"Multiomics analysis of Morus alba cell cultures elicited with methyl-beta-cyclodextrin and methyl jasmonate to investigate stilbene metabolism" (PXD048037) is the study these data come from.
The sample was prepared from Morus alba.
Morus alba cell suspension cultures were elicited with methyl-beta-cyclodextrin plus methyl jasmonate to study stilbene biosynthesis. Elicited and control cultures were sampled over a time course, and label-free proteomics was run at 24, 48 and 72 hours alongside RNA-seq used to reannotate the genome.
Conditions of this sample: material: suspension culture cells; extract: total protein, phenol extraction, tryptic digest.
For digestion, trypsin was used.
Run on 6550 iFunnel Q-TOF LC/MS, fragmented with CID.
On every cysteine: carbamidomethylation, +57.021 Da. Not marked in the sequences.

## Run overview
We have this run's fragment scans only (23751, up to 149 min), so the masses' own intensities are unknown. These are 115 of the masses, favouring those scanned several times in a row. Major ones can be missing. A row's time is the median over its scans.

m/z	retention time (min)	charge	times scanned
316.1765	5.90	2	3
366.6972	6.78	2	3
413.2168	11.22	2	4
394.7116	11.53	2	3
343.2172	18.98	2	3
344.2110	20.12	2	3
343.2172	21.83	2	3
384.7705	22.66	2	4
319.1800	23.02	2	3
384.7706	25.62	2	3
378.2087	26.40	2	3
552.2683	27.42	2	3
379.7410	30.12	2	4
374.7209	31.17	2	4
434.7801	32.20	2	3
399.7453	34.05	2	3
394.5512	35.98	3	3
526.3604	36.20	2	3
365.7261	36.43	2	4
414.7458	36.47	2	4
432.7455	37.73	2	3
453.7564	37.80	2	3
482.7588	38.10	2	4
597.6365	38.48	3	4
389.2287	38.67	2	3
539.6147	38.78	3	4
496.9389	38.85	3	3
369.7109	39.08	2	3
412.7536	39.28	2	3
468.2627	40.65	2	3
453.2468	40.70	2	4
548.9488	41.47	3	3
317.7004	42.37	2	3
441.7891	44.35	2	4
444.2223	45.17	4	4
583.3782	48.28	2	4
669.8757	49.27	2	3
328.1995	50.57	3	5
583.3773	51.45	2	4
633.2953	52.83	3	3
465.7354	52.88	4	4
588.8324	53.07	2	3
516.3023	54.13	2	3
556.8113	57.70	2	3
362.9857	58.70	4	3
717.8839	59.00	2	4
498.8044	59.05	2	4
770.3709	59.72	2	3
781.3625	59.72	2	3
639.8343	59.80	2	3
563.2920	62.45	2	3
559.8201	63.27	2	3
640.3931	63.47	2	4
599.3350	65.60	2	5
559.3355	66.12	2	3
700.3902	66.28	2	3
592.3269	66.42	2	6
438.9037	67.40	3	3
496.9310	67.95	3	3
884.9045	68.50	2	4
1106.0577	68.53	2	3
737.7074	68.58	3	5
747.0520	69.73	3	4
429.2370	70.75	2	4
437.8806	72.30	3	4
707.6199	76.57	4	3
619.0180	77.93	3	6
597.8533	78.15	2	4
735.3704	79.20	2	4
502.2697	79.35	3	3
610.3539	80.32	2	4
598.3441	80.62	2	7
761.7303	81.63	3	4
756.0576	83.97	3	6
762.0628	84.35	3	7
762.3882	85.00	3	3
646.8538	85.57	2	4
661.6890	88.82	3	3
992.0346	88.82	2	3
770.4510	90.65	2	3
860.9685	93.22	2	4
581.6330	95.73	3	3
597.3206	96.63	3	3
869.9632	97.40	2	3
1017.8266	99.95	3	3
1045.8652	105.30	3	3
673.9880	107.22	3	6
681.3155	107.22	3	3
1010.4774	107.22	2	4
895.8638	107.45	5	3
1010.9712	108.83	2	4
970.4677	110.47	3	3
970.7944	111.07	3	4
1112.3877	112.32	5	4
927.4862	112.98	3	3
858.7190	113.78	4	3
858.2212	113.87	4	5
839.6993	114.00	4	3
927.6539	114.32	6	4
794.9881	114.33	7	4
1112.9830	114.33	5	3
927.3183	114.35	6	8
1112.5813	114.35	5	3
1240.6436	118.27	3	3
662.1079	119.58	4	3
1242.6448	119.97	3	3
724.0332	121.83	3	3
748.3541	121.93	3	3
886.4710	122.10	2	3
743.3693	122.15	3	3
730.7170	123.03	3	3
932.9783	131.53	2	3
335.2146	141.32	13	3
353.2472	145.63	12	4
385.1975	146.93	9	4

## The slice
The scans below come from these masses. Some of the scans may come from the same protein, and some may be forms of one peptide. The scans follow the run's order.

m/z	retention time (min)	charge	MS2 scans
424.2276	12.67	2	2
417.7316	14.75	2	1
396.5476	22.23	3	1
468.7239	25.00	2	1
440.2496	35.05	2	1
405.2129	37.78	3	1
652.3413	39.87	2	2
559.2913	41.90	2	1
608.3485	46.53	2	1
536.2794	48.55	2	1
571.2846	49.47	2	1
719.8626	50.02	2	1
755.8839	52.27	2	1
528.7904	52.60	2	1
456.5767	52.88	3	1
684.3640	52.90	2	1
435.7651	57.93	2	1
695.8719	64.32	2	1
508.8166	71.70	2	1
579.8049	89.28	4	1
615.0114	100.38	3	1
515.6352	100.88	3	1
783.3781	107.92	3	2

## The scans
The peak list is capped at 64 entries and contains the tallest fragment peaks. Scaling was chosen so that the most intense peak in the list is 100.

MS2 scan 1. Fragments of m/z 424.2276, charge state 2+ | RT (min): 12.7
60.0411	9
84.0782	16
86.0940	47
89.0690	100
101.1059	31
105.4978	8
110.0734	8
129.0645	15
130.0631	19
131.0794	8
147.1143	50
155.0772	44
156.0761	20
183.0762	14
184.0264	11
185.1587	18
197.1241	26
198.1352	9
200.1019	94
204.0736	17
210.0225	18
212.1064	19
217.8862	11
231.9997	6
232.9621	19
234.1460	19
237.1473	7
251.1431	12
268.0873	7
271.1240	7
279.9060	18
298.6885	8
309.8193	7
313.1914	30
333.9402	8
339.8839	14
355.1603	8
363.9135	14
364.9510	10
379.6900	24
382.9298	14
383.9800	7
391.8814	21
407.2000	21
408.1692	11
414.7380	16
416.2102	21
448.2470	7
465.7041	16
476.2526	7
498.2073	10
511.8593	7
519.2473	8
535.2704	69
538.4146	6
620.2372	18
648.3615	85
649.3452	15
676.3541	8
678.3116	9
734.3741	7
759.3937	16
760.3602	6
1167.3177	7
First choice: AQISDVSK
Estimated probability: 95%
Marked peaks: 200.1019 [b2], 648.3615 [y6], 535.2704 [y5], 147.1143 [y1], 86.0940 [immonium L/I], 313.1914 [b3], 234.1460 [y2], 759.3937 [y7-17], 183.0762 [b2-17], 448.2470 [y4]

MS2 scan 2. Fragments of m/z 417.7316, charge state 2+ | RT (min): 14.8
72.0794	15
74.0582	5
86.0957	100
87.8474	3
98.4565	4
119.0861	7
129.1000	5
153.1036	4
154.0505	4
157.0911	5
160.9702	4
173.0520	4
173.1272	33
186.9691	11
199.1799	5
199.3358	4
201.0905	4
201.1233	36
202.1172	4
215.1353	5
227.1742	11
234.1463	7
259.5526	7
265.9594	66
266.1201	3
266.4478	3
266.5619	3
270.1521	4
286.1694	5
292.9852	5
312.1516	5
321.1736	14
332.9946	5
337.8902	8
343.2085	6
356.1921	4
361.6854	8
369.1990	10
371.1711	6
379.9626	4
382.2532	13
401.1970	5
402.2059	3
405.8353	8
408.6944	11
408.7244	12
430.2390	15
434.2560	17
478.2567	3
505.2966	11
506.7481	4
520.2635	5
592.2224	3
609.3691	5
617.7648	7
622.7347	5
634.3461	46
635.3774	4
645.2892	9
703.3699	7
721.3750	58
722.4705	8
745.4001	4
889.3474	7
First choice: ISEAISSK
Estimated probability: 99%
Marked peaks: 86.0957 [immonium L/I], 721.3750 [y7], 634.3461 [y6], 201.1233 [b2], 173.1272 [a2], 434.2560 [y4], 321.1736 [y3], 408.7244 [precursor-18^2+], 505.2966 [y5], 234.1463 [y2], 703.3699 [y7-18], 312.1516 [b3-18], 401.1970 [b4]

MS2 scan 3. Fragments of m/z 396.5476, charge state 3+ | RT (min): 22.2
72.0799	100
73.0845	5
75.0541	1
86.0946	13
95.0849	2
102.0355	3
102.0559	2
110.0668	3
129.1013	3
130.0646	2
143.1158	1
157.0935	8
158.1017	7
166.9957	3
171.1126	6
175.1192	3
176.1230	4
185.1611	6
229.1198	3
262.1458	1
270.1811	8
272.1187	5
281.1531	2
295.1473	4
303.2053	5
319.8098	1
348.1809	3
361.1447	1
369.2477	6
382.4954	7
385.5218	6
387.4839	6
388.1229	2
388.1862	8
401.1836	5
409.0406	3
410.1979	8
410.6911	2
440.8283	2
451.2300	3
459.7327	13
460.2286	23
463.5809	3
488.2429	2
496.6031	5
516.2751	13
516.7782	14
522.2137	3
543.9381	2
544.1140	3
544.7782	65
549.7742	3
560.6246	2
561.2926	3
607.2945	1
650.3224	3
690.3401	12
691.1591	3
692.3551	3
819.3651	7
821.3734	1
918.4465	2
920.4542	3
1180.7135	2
First choice: VGIVEEEEKR
Estimated probability: 99%
Marked peaks: 72.0799 [immonium V], 544.7782 [y9^2+], 516.7782 [y8^2+ M+1], 86.0946 [immonium L/I], 459.7327 [y7^2+], 516.2751 [y8^2+], 690.3401 [y5], 410.1979 [y6^2+], 270.1811 [b3], 369.2477 [b4], 171.1126 [int(GI)], 73.0845 [immonium V M+1], 401.1836 [y6-18^2+], 229.1198 [int(VE)], 175.1192 [y1], 561.2926 [y4], 129.1013 [a2], 102.0559 [immonium E], 918.4465 [y7], 281.1531 [y4^2+]

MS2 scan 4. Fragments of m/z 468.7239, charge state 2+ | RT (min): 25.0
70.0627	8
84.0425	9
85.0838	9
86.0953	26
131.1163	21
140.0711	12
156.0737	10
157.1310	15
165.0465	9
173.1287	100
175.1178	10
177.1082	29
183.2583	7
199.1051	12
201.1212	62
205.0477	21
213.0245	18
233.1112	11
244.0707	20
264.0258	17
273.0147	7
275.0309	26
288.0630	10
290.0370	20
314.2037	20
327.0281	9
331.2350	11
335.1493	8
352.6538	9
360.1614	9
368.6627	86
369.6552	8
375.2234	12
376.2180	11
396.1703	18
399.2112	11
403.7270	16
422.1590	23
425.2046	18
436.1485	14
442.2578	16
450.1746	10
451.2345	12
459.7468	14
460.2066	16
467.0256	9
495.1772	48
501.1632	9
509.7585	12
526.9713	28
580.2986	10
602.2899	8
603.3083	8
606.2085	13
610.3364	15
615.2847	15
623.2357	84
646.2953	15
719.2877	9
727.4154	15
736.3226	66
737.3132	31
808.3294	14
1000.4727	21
First choice: SLLQCCR
Estimated probability: 99%
Marked peaks: 173.1287 [a2], 368.6627 [y5^2+], 623.2357 [y4], 736.3226 [y5], 201.1212 [b2], 495.1772 [y3], 86.0953 [immonium L/I], 314.2037 [b3], 425.2046 [y6^2+], 442.2578 [b4], 460.2066 [precursor-17^2+], 606.2085 [y4-17], 175.1178 [y1], 719.2877 [y5-17], 84.0425 [immonium Q-17], 602.2899 [b5], 335.1493 [y2]

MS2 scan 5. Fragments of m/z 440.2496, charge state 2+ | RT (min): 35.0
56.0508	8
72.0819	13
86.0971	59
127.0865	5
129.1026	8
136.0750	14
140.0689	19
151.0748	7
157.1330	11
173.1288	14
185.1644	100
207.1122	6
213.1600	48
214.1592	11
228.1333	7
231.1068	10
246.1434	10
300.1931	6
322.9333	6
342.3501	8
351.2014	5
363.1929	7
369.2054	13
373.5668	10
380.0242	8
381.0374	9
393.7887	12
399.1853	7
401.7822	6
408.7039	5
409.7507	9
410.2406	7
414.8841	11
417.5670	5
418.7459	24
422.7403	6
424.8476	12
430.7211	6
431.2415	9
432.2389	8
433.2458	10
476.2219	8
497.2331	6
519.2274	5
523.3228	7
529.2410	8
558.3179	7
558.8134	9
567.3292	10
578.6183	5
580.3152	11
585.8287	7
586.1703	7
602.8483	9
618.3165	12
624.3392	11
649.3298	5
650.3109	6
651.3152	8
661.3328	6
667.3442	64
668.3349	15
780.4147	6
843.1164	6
First choice: VISFDK[+43.0058]K
Estimated probability: 80%
Alternatives: VISFDKK[+43.0058] (10%); another sequence or form (10%)
Marked peaks, taking the likeliest candidate: 185.1644 [a2], 667.3442 [y5], 86.0971 [immonium L/I], 213.1600 [b2], 72.0819 [immonium V], 580.3152 [y4], 433.2458 [y3], 431.2415 [precursor-18^2+], 129.1026 [y1-18], 780.4147 [y6], 300.1931 [b3], 650.3109 [y5-17], 649.3298 [y5-18]

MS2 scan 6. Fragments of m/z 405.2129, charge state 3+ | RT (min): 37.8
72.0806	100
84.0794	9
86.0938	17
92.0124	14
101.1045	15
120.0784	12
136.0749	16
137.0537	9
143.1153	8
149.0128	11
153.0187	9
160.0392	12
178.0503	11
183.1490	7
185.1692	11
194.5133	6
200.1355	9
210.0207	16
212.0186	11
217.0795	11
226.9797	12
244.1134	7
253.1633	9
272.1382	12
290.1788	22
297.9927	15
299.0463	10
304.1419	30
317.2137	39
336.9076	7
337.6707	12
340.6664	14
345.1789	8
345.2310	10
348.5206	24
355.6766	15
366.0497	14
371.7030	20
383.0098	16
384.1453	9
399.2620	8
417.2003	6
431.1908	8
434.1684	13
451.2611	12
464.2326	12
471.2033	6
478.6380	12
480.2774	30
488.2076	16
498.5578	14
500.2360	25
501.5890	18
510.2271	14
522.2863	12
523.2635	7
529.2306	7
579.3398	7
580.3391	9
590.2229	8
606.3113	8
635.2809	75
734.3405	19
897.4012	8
First choice: DRESFVYVAK
Estimated probability: 95%
Marked peaks: 72.0806 [immonium V], 635.2809 [b5], 317.2137 [y3], 480.2774 [y4], 290.1788 [y5^2+], 734.3405 [b6], 488.2076 [b4], 136.0749 [immonium Y], 272.1382 [b2], 120.0784 [immonium F], 384.1453 [b3-17], 84.0794 [immonium K-17], 200.1355 [y2-18], 897.4012 [b7], 579.3398 [y5]

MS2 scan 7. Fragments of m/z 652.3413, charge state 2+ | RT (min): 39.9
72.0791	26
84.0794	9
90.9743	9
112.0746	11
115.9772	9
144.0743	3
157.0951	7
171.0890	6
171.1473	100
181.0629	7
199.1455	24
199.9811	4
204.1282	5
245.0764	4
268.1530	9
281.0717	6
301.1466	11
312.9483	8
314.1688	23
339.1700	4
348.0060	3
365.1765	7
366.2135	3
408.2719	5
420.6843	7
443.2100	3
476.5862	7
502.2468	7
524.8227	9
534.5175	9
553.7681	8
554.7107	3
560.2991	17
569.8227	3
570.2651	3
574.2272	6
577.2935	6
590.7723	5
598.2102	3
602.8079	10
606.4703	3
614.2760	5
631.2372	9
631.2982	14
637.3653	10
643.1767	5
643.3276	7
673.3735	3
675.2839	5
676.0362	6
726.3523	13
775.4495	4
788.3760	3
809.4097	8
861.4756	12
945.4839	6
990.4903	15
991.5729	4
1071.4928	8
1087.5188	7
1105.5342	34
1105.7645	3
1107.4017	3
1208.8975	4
First choice: VVDESTLEINGK
Estimated probability: 99%
Marked peaks: 171.1473 [a2], 1105.5342 [y10], 72.0791 [immonium V], 199.1455 [b2], 314.1688 [b3], 560.2991 [y5], 631.2982 [b6], 861.4756 [y8], 301.1466 [y3-17], 602.8079 [y11^2+], 84.0794 [immonium K-17], 1087.5188 [y10-18], 643.3276 [precursor-18^2+], 245.0764 [int(DE)], 443.2100 [b4]

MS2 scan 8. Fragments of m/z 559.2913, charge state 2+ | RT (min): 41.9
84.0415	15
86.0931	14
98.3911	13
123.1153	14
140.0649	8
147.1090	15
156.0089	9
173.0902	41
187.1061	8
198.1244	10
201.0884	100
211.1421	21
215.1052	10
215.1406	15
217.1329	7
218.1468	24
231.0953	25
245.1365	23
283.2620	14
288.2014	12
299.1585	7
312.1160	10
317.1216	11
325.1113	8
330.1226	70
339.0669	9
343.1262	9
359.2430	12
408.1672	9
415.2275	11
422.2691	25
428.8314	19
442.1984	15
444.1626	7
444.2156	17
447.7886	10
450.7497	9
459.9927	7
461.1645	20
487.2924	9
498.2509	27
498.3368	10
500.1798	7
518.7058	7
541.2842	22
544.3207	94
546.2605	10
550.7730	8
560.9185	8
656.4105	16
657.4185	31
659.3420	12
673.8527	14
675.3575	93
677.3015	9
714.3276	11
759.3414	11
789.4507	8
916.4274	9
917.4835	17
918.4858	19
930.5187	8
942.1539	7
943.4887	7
First choice: AEEIMGQAIR
Estimated probability: 99%
Marked peaks: 201.0884 [b2], 544.3207 [y5], 675.3575 [y6], 173.0902 [a2], 918.4858 [y8 M+1], 917.4835 [y8], 359.2430 [y3], 288.2014 [y2], 759.3414 [b7], 312.1160 [b3-18], 487.2924 [y4], 550.7730 [precursor-17^2+]

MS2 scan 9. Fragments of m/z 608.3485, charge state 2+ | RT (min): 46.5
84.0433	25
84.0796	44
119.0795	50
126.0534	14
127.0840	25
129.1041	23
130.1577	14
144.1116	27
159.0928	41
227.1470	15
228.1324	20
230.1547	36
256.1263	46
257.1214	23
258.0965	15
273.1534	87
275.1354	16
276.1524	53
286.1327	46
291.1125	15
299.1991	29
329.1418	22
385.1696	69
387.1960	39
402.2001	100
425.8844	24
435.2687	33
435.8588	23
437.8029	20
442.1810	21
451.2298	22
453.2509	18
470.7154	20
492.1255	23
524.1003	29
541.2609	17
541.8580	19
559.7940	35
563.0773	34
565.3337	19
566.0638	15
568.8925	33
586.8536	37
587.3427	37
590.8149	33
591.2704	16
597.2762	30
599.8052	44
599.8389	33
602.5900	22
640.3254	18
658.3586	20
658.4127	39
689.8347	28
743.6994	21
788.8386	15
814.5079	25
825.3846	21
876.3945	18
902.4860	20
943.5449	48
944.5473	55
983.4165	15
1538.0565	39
First choice: unknown

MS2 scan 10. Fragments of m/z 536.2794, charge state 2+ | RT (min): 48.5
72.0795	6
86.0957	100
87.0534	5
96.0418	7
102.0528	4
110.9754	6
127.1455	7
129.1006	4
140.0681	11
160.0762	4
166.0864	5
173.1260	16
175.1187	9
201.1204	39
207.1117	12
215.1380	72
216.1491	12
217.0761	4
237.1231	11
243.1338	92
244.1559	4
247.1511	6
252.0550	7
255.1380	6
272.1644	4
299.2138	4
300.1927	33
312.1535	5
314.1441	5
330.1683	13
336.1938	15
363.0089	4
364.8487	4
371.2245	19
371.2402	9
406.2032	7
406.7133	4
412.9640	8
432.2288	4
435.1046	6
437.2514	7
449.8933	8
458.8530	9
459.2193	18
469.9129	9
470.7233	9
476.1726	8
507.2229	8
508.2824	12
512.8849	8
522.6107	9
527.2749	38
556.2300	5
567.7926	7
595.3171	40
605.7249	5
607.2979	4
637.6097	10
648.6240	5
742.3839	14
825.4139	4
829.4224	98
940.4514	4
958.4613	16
First choice: LESFSAVYR
Estimated probability: 99%
Marked peaks: 86.0957 [immonium L/I], 829.4224 [y7], 243.1338 [b2], 215.1380 [a2], 595.3171 [y5], 527.2749 [precursor-18^2+], 459.2193 [b4-18], 958.4613 [y8], 742.3839 [y6], 330.1683 [b3], 508.2824 [y4], 175.1187 [y1], 470.7233 [y8-18^2+], 406.2032 [y7-18^2+], 437.2514 [y3], 72.0795 [immonium V], 312.1535 [b3-18], 940.4514 [y8-18]

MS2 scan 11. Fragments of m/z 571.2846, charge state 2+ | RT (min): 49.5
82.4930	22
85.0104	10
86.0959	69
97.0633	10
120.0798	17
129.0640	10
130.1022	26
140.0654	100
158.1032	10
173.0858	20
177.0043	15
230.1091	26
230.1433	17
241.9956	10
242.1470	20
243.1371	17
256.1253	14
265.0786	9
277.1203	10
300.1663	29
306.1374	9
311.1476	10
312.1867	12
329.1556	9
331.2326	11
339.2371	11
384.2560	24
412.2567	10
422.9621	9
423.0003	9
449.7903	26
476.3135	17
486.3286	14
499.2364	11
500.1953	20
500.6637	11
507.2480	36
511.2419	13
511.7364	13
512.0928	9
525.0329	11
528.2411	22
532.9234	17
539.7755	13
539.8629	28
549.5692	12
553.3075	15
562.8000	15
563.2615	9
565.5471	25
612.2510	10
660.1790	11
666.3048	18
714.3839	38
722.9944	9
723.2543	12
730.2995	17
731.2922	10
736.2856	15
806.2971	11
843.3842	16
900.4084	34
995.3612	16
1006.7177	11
First choice: AGIGLSDSFM[+15.9949]K
Estimated probability: 95%
Marked peaks: 86.0959 [immonium L/I], 507.2480 [y9^2+], 900.4084 [y8], 384.2560 [a5], 528.2411 [y4], 242.1470 [b3], 666.3048 [y6-64], 120.0798 [immonium F], 730.2995 [y6], 843.3842 [y7], 412.2567 [b5], 129.0640 [b2], 277.1203 [y2-17]

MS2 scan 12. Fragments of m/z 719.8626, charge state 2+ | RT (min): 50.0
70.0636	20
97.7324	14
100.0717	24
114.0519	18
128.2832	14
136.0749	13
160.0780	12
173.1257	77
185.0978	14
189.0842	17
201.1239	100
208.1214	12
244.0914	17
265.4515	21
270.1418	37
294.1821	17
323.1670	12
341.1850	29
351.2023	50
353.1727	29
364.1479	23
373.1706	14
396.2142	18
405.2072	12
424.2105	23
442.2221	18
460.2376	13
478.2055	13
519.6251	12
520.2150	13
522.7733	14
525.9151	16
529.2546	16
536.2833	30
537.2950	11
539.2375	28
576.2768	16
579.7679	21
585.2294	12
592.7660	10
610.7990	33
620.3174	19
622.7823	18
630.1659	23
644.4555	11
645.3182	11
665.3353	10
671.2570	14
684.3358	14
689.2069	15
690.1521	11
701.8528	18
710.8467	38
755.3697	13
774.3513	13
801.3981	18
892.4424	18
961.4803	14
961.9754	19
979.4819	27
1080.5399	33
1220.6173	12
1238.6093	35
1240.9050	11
First choice: SLSATSDLQNAGFK
Estimated probability: 99%
Marked peaks: 201.1239 [b2], 173.1257 [a2], 351.2023 [y3], 710.8467 [precursor-18^2+], 270.1418 [b3-18], 1238.6093 [y12], 1080.5399 [y10], 610.7990 [y12-18^2+], 536.2833 [y5], 341.1850 [b4-18], 979.4819 [y9], 892.4424 [y8], 442.2221 [b5-18], 294.1821 [y2], 576.2768 [y11^2+], 529.2546 [b6-18], 961.4803 [y9-18], 460.2376 [b5], 405.2072 [y4-17]

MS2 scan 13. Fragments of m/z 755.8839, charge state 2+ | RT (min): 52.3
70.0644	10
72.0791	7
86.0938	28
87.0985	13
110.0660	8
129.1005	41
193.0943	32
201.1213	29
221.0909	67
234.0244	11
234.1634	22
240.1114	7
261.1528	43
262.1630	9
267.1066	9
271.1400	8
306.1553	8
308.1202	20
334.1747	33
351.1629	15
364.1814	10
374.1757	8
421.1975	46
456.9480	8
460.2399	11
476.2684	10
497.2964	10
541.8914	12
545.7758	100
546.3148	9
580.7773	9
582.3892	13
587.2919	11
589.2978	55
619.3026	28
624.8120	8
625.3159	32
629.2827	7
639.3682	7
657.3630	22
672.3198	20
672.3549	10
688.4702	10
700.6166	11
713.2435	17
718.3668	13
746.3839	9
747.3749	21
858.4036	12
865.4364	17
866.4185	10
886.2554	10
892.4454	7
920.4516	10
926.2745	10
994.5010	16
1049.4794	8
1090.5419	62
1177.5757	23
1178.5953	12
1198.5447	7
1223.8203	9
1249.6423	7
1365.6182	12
First choice: GYISPQFVTNQEK
Estimated probability: 99%
Marked peaks: 545.7758 [y9^2+], 221.0909 [b2], 1090.5419 [y9], 589.2978 [y10^2+], 129.1005 [y1-18], 334.1747 [b3], 193.0943 [a2], 201.1213 [int(IS)], 619.3026 [y5], 86.0938 [immonium L/I], 1177.5757 [y10], 865.4364 [y7], 718.3668 [y6], 70.0644 [immonium P], 364.1814 [int(YIS)], 580.7773 [y10-17^2+], 72.0791 [immonium V], 892.4454 [b8], 629.2827 [b6-17]

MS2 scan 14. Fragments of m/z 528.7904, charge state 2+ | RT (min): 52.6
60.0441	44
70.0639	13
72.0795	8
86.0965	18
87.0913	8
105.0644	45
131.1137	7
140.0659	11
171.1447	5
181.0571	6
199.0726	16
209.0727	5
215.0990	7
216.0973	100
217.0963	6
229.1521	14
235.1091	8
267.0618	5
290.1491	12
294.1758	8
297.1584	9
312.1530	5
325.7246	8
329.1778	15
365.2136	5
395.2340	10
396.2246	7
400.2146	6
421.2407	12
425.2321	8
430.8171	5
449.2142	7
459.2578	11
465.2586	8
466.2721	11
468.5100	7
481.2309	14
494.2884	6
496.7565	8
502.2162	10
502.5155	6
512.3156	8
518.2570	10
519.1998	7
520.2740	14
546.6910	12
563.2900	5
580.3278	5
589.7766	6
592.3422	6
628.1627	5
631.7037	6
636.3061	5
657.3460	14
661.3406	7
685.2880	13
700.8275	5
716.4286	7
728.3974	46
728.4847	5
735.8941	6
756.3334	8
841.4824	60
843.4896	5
First choice: SQIAYVTFK
Estimated probability: 99%
Marked peaks: 216.0973 [b2], 841.4824 [y7], 728.3974 [y6], 60.0441 [a1], 86.0965 [immonium L/I], 199.0726 [b2-17], 329.1778 [b3], 520.2740 [precursor-17^2+], 657.3460 [y5], 421.2407 [y7^2+], 395.2340 [y3], 294.1758 [y2], 72.0795 [immonium V], 400.2146 [b4], 494.2884 [y4], 563.2900 [b5], 312.1530 [b3-17]

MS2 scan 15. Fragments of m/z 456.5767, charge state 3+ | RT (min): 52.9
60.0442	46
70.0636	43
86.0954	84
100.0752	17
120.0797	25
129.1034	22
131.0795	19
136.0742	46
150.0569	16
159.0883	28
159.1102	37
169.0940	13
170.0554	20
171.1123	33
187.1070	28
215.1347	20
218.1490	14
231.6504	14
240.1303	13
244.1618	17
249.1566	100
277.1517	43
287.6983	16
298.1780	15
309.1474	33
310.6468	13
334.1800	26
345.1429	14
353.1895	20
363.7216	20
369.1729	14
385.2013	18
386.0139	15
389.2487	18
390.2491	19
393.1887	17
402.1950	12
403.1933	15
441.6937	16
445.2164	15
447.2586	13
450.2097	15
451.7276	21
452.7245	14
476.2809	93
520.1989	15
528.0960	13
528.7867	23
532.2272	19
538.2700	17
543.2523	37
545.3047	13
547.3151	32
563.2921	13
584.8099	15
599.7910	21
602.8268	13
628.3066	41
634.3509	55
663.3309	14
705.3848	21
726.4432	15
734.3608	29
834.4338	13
First choice: YIGLSEASASTIR
Estimated probability: 99%
Marked peaks: 249.1566 [a2], 476.2809 [y4], 86.0954 [immonium L/I], 634.3509 [y6], 60.0442 [immonium S], 136.0742 [immonium Y], 277.1517 [b2], 547.3151 [y5], 734.3608 [b7], 334.1800 [b3], 705.3848 [y7], 353.1895 [y7^2+], 389.2487 [y3], 663.3309 [b6], 452.7245 [y9-17^2+], 602.8268 [y12^2+], 447.2586 [b4], 834.4338 [y8]

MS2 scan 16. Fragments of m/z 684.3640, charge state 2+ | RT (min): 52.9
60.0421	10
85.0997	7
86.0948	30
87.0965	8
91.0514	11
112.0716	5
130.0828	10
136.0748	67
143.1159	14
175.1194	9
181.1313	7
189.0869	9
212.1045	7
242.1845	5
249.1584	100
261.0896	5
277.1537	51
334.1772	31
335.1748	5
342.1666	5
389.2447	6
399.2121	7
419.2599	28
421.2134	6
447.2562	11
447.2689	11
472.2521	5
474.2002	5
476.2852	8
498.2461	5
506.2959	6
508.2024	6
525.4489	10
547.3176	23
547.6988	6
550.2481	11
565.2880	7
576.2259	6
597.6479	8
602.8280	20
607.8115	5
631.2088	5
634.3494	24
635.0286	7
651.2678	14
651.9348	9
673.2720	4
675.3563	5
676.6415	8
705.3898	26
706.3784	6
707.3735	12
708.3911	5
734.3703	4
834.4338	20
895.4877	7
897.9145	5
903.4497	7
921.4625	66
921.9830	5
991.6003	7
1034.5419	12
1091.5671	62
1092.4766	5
The same neutral mass as scan 15, at another charge and at about the same time. Shared peaks include that scan's b7, y3, y4, y5, y6, y7, y8 and y12^2+.
First choice: YIGLSEASASTIR
Estimated probability: 99%
Marked peaks: 249.1584 [a2], 136.0748 [immonium Y], 921.4625 [y9], 1091.5671 [y11], 277.1537 [b2], 334.1772 [b3], 86.0948 [immonium L/I], 705.3898 [y7], 634.3494 [y6], 547.3176 [y5], 602.8280 [y12^2+], 834.4338 [y8], 1034.5419 [y10], 447.2562 [b4], 175.1194 [y1], 189.0869 [int(ST)], 476.2852 [y4], 903.4497 [y9-18], 389.2447 [y3], 706.3784 [a7], 675.3563 [precursor-18^2+], 734.3703 [b7]

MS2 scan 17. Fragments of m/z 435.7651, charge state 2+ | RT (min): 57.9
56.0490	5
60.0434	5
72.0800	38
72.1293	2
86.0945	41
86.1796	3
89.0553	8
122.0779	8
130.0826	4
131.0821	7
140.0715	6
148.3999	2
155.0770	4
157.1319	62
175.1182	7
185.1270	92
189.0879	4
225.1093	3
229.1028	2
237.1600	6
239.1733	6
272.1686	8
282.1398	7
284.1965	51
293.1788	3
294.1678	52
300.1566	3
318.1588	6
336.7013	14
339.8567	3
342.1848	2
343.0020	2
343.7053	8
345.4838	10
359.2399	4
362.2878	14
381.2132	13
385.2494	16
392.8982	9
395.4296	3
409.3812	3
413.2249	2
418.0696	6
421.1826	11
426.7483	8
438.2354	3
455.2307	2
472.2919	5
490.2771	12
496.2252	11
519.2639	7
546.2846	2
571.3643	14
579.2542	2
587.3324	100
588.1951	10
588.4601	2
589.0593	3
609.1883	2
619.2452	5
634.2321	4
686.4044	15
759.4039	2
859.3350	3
First choice: unknown

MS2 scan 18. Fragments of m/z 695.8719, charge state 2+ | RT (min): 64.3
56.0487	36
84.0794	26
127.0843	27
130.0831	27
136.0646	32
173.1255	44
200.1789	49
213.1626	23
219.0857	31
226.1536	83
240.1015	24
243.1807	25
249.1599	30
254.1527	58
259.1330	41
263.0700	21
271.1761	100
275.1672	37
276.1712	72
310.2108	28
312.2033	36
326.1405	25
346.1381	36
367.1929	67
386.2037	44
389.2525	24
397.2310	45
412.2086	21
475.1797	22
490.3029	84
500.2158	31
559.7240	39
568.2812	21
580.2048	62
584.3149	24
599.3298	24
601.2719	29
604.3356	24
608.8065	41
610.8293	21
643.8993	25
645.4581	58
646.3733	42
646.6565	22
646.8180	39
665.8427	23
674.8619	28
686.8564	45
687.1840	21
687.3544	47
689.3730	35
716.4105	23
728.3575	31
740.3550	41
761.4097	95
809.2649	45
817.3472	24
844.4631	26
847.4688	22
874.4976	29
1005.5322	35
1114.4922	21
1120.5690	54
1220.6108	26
First choice: K[+43.0058]VDMLDGVTITR
Estimated probability: 90%
Marked peaks: 271.1761 [b2], 761.4097 [y7], 490.3029 [y4], 276.1712 [y2], 254.1527 [b2-17], 1120.5690 [y10], 687.3544 [precursor-17^2+], 686.8564 [precursor-18^2+], 386.2037 [b3], 608.8065 [b11^2+], 1005.5322 [y9], 500.2158 [b4-17], 874.4976 [y8], 243.1807 [a2], 389.2525 [y3]

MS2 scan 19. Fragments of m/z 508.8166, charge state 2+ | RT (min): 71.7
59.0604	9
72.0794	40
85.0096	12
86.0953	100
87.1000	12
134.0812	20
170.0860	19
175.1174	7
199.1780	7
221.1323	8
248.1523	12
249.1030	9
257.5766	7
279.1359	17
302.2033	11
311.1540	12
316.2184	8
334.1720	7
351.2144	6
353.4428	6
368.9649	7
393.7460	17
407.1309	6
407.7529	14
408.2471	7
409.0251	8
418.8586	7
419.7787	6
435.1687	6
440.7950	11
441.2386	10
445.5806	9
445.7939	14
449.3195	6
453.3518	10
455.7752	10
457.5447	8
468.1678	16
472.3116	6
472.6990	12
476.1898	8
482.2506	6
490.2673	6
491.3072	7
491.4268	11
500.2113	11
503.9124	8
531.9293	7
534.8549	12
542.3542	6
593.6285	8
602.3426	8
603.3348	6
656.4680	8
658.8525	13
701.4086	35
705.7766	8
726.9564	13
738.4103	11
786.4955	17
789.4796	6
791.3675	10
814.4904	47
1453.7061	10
First choice: RLFGQVLIA
Estimated probability: 70%
Alternatives: another sequence or form (30%)
Marked peaks: 86.0953 [immonium L/I], 814.4904 [b7], 72.0794 [immonium V], 701.4086 [b6], 786.4955 [a7], 407.7529 [b7^2+], 87.1000 [immonium L/I M+1], 455.7752 [b8-17^2+], 316.2184 [y3], 602.3426 [b5], 351.2144 [b6^2+]

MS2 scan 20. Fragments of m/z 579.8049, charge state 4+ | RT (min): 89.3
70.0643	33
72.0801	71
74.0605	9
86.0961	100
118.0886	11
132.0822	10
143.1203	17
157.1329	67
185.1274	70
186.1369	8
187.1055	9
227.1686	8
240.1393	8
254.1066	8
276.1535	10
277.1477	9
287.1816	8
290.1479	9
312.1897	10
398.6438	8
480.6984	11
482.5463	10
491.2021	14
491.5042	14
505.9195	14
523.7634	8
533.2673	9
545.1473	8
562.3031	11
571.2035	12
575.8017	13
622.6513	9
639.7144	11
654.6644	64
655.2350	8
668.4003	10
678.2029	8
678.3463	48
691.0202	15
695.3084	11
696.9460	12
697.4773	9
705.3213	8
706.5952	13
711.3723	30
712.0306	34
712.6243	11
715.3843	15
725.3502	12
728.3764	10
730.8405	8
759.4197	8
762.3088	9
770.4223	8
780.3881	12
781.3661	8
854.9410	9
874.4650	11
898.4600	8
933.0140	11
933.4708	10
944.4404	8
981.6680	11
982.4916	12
First choice: no confident match

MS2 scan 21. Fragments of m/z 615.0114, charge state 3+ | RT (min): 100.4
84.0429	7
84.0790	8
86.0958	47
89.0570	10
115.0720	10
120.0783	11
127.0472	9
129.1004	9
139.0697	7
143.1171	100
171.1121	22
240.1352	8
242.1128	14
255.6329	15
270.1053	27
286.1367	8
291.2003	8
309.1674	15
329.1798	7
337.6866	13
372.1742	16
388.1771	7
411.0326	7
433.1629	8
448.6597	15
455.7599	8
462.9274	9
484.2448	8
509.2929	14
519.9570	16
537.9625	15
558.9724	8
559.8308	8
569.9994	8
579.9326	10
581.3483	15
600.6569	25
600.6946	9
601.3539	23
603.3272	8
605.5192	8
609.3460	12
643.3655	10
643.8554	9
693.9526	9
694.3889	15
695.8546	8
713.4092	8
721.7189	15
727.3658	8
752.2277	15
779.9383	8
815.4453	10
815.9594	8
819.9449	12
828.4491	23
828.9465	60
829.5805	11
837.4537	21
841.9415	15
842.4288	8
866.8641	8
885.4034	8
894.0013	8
First choice: not identified

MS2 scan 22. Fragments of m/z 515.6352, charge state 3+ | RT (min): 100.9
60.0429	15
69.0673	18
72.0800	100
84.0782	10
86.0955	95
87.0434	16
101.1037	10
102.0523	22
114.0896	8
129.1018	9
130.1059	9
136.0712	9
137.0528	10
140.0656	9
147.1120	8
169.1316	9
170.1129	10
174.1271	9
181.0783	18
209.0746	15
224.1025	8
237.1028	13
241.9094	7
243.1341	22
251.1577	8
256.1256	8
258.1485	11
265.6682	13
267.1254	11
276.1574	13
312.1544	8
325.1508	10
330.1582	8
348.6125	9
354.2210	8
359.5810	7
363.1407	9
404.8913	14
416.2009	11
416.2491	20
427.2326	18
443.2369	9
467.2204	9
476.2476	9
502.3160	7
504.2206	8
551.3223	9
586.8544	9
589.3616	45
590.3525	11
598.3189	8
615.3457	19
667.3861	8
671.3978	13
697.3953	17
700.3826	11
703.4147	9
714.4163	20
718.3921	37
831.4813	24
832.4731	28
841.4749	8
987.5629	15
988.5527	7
First choice: unassigned

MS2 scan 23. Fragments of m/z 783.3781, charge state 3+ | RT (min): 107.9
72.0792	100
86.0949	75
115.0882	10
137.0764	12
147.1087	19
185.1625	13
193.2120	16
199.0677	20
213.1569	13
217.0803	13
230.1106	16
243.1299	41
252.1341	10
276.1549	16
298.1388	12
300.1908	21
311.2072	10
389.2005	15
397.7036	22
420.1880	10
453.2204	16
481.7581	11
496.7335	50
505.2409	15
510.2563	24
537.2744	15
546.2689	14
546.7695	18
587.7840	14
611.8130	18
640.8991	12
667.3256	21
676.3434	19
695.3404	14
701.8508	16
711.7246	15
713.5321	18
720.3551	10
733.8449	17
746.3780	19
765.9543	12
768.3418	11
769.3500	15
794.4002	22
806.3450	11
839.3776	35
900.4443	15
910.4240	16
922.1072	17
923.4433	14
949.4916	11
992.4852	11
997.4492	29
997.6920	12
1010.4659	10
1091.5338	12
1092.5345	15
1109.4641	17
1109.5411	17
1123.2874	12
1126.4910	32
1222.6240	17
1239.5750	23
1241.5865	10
First choice: EHDLSLVESVLESAAEEYAEK
Estimated probability: 99%
Marked peaks: 72.0792 [immonium V], 86.0949 [immonium L/I], 496.7335 [b9-18^2+], 839.3776 [y7], 1126.4910 [y10], 997.4492 [y9], 510.2563 [y4], 1239.5750 [y11], 397.7036 [b7^2+], 794.4002 [b7], 300.1908 [int(SLV)], 667.3256 [b12-18^2+], 746.3780 [b14-18^2+], 676.3434 [b12^2+], 611.8130 [b11^2+], 546.7695 [b10-18^2+ M+1], 1222.6240 [b11], 1109.5411 [b10], 1109.4641 [y10-17], 910.4240 [y8], 276.1549 [y2], 453.2204 [b8-18^2+], 1092.5345 [b10-18 M+1], 769.3500 [y14-17^2+], 695.3404 [b6], 546.2689 [b10-18^2+], 923.4433 [b8], 217.0803 [int(ES)], 1091.5338 [b10-18], 768.3418 [y6], 992.4852 [b9-18], 420.1880 [y7^2+], 1010.4659 [b9]

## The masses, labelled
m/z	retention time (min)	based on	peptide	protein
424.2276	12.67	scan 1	AQISDVSK	Activator of Hsp90 ATPase AHSA1-like N-terminal domain-containing protein (W9QUG2)
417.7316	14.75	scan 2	ISEAISSK	Putative oxidoreductase (W9S144)
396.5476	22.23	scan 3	VGIVEEEEKR	Protein vip1 (W9RDT5)
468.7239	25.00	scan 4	SLLQCCR	Probable voltage-gated potassium channel subunit beta (W9R938)
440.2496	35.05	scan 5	VISFDK[+43.0058]K (site uncertain)	Protein vip1 (W9RDT5)
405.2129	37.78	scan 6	DRESFVYVAK	14-3-3-like protein D (W9RKB8)
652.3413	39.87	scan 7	VVDESTLEINGK	Glyceraldehyde-3-phosphate dehydrogenase (W9R0D7)
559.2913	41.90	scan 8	AEEIMGQAIR	Probable voltage-gated potassium channel subunit beta (W9R938)
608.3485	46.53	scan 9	unassigned	-
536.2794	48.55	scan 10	LESFSAVYR	40S ribosomal protein S7 (W9R7J6)
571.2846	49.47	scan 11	AGIGLSDSFM[+15.9949]K	Glyceraldehyde-3-phosphate dehydrogenase (W9R0D7)
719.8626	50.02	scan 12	SLSATSDLQNAGFK	Rhodanese domain-containing protein (W9SMZ2)
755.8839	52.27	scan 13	GYISPQFVTNQEK	RuBisCO large subunit-binding protein subunit alpha (W9SAI5)
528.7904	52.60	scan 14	SQIAYVTFK	Protein vip1 (W9RDT5)
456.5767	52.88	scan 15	YIGLSEASASTIR	NADP-dependent oxidoreductase domain-containing protein (W9RWG0)
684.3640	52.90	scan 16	YIGLSEASASTIR	NADP-dependent oxidoreductase domain-containing protein (W9RWG0)
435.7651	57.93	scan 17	unassigned	-
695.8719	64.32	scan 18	K[+43.0058]VDMLDGVTITR	60S ribosomal protein L9 (W9SMP3)
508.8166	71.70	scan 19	RLFGQVLIA (uncertain)	V-type proton ATPase subunit E (W9RQ18), if the peptide is right
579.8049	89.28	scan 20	unassigned	-
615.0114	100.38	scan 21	unassigned	-
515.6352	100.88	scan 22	unassigned	-
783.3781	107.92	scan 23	EHDLSLVESVLESAAEEYAEK	V-type proton ATPase subunit E (W9RQ18)

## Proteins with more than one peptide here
- Scans 3, 5 and 14: 3 peptides of Protein vip1 (L484_017758, W9RDT5, Morus notabilis). These scans cover residues 52-60, 155-161 and 245-254 of its 291 residues.
- Scans 4 and 8: 2 peptides of Probable voltage-gated potassium channel subunit beta (L484_017907, W9R938, Morus notabilis). These scans cover residues 35-41 and 59-68 of its 399 residues.
- Scans 7 and 11: 2 peptides of Glyceraldehyde-3-phosphate dehydrogenase (L484_023933, W9R0D7, Morus notabilis). These scans cover residues 162-173 and 400-410 of its 440 residues.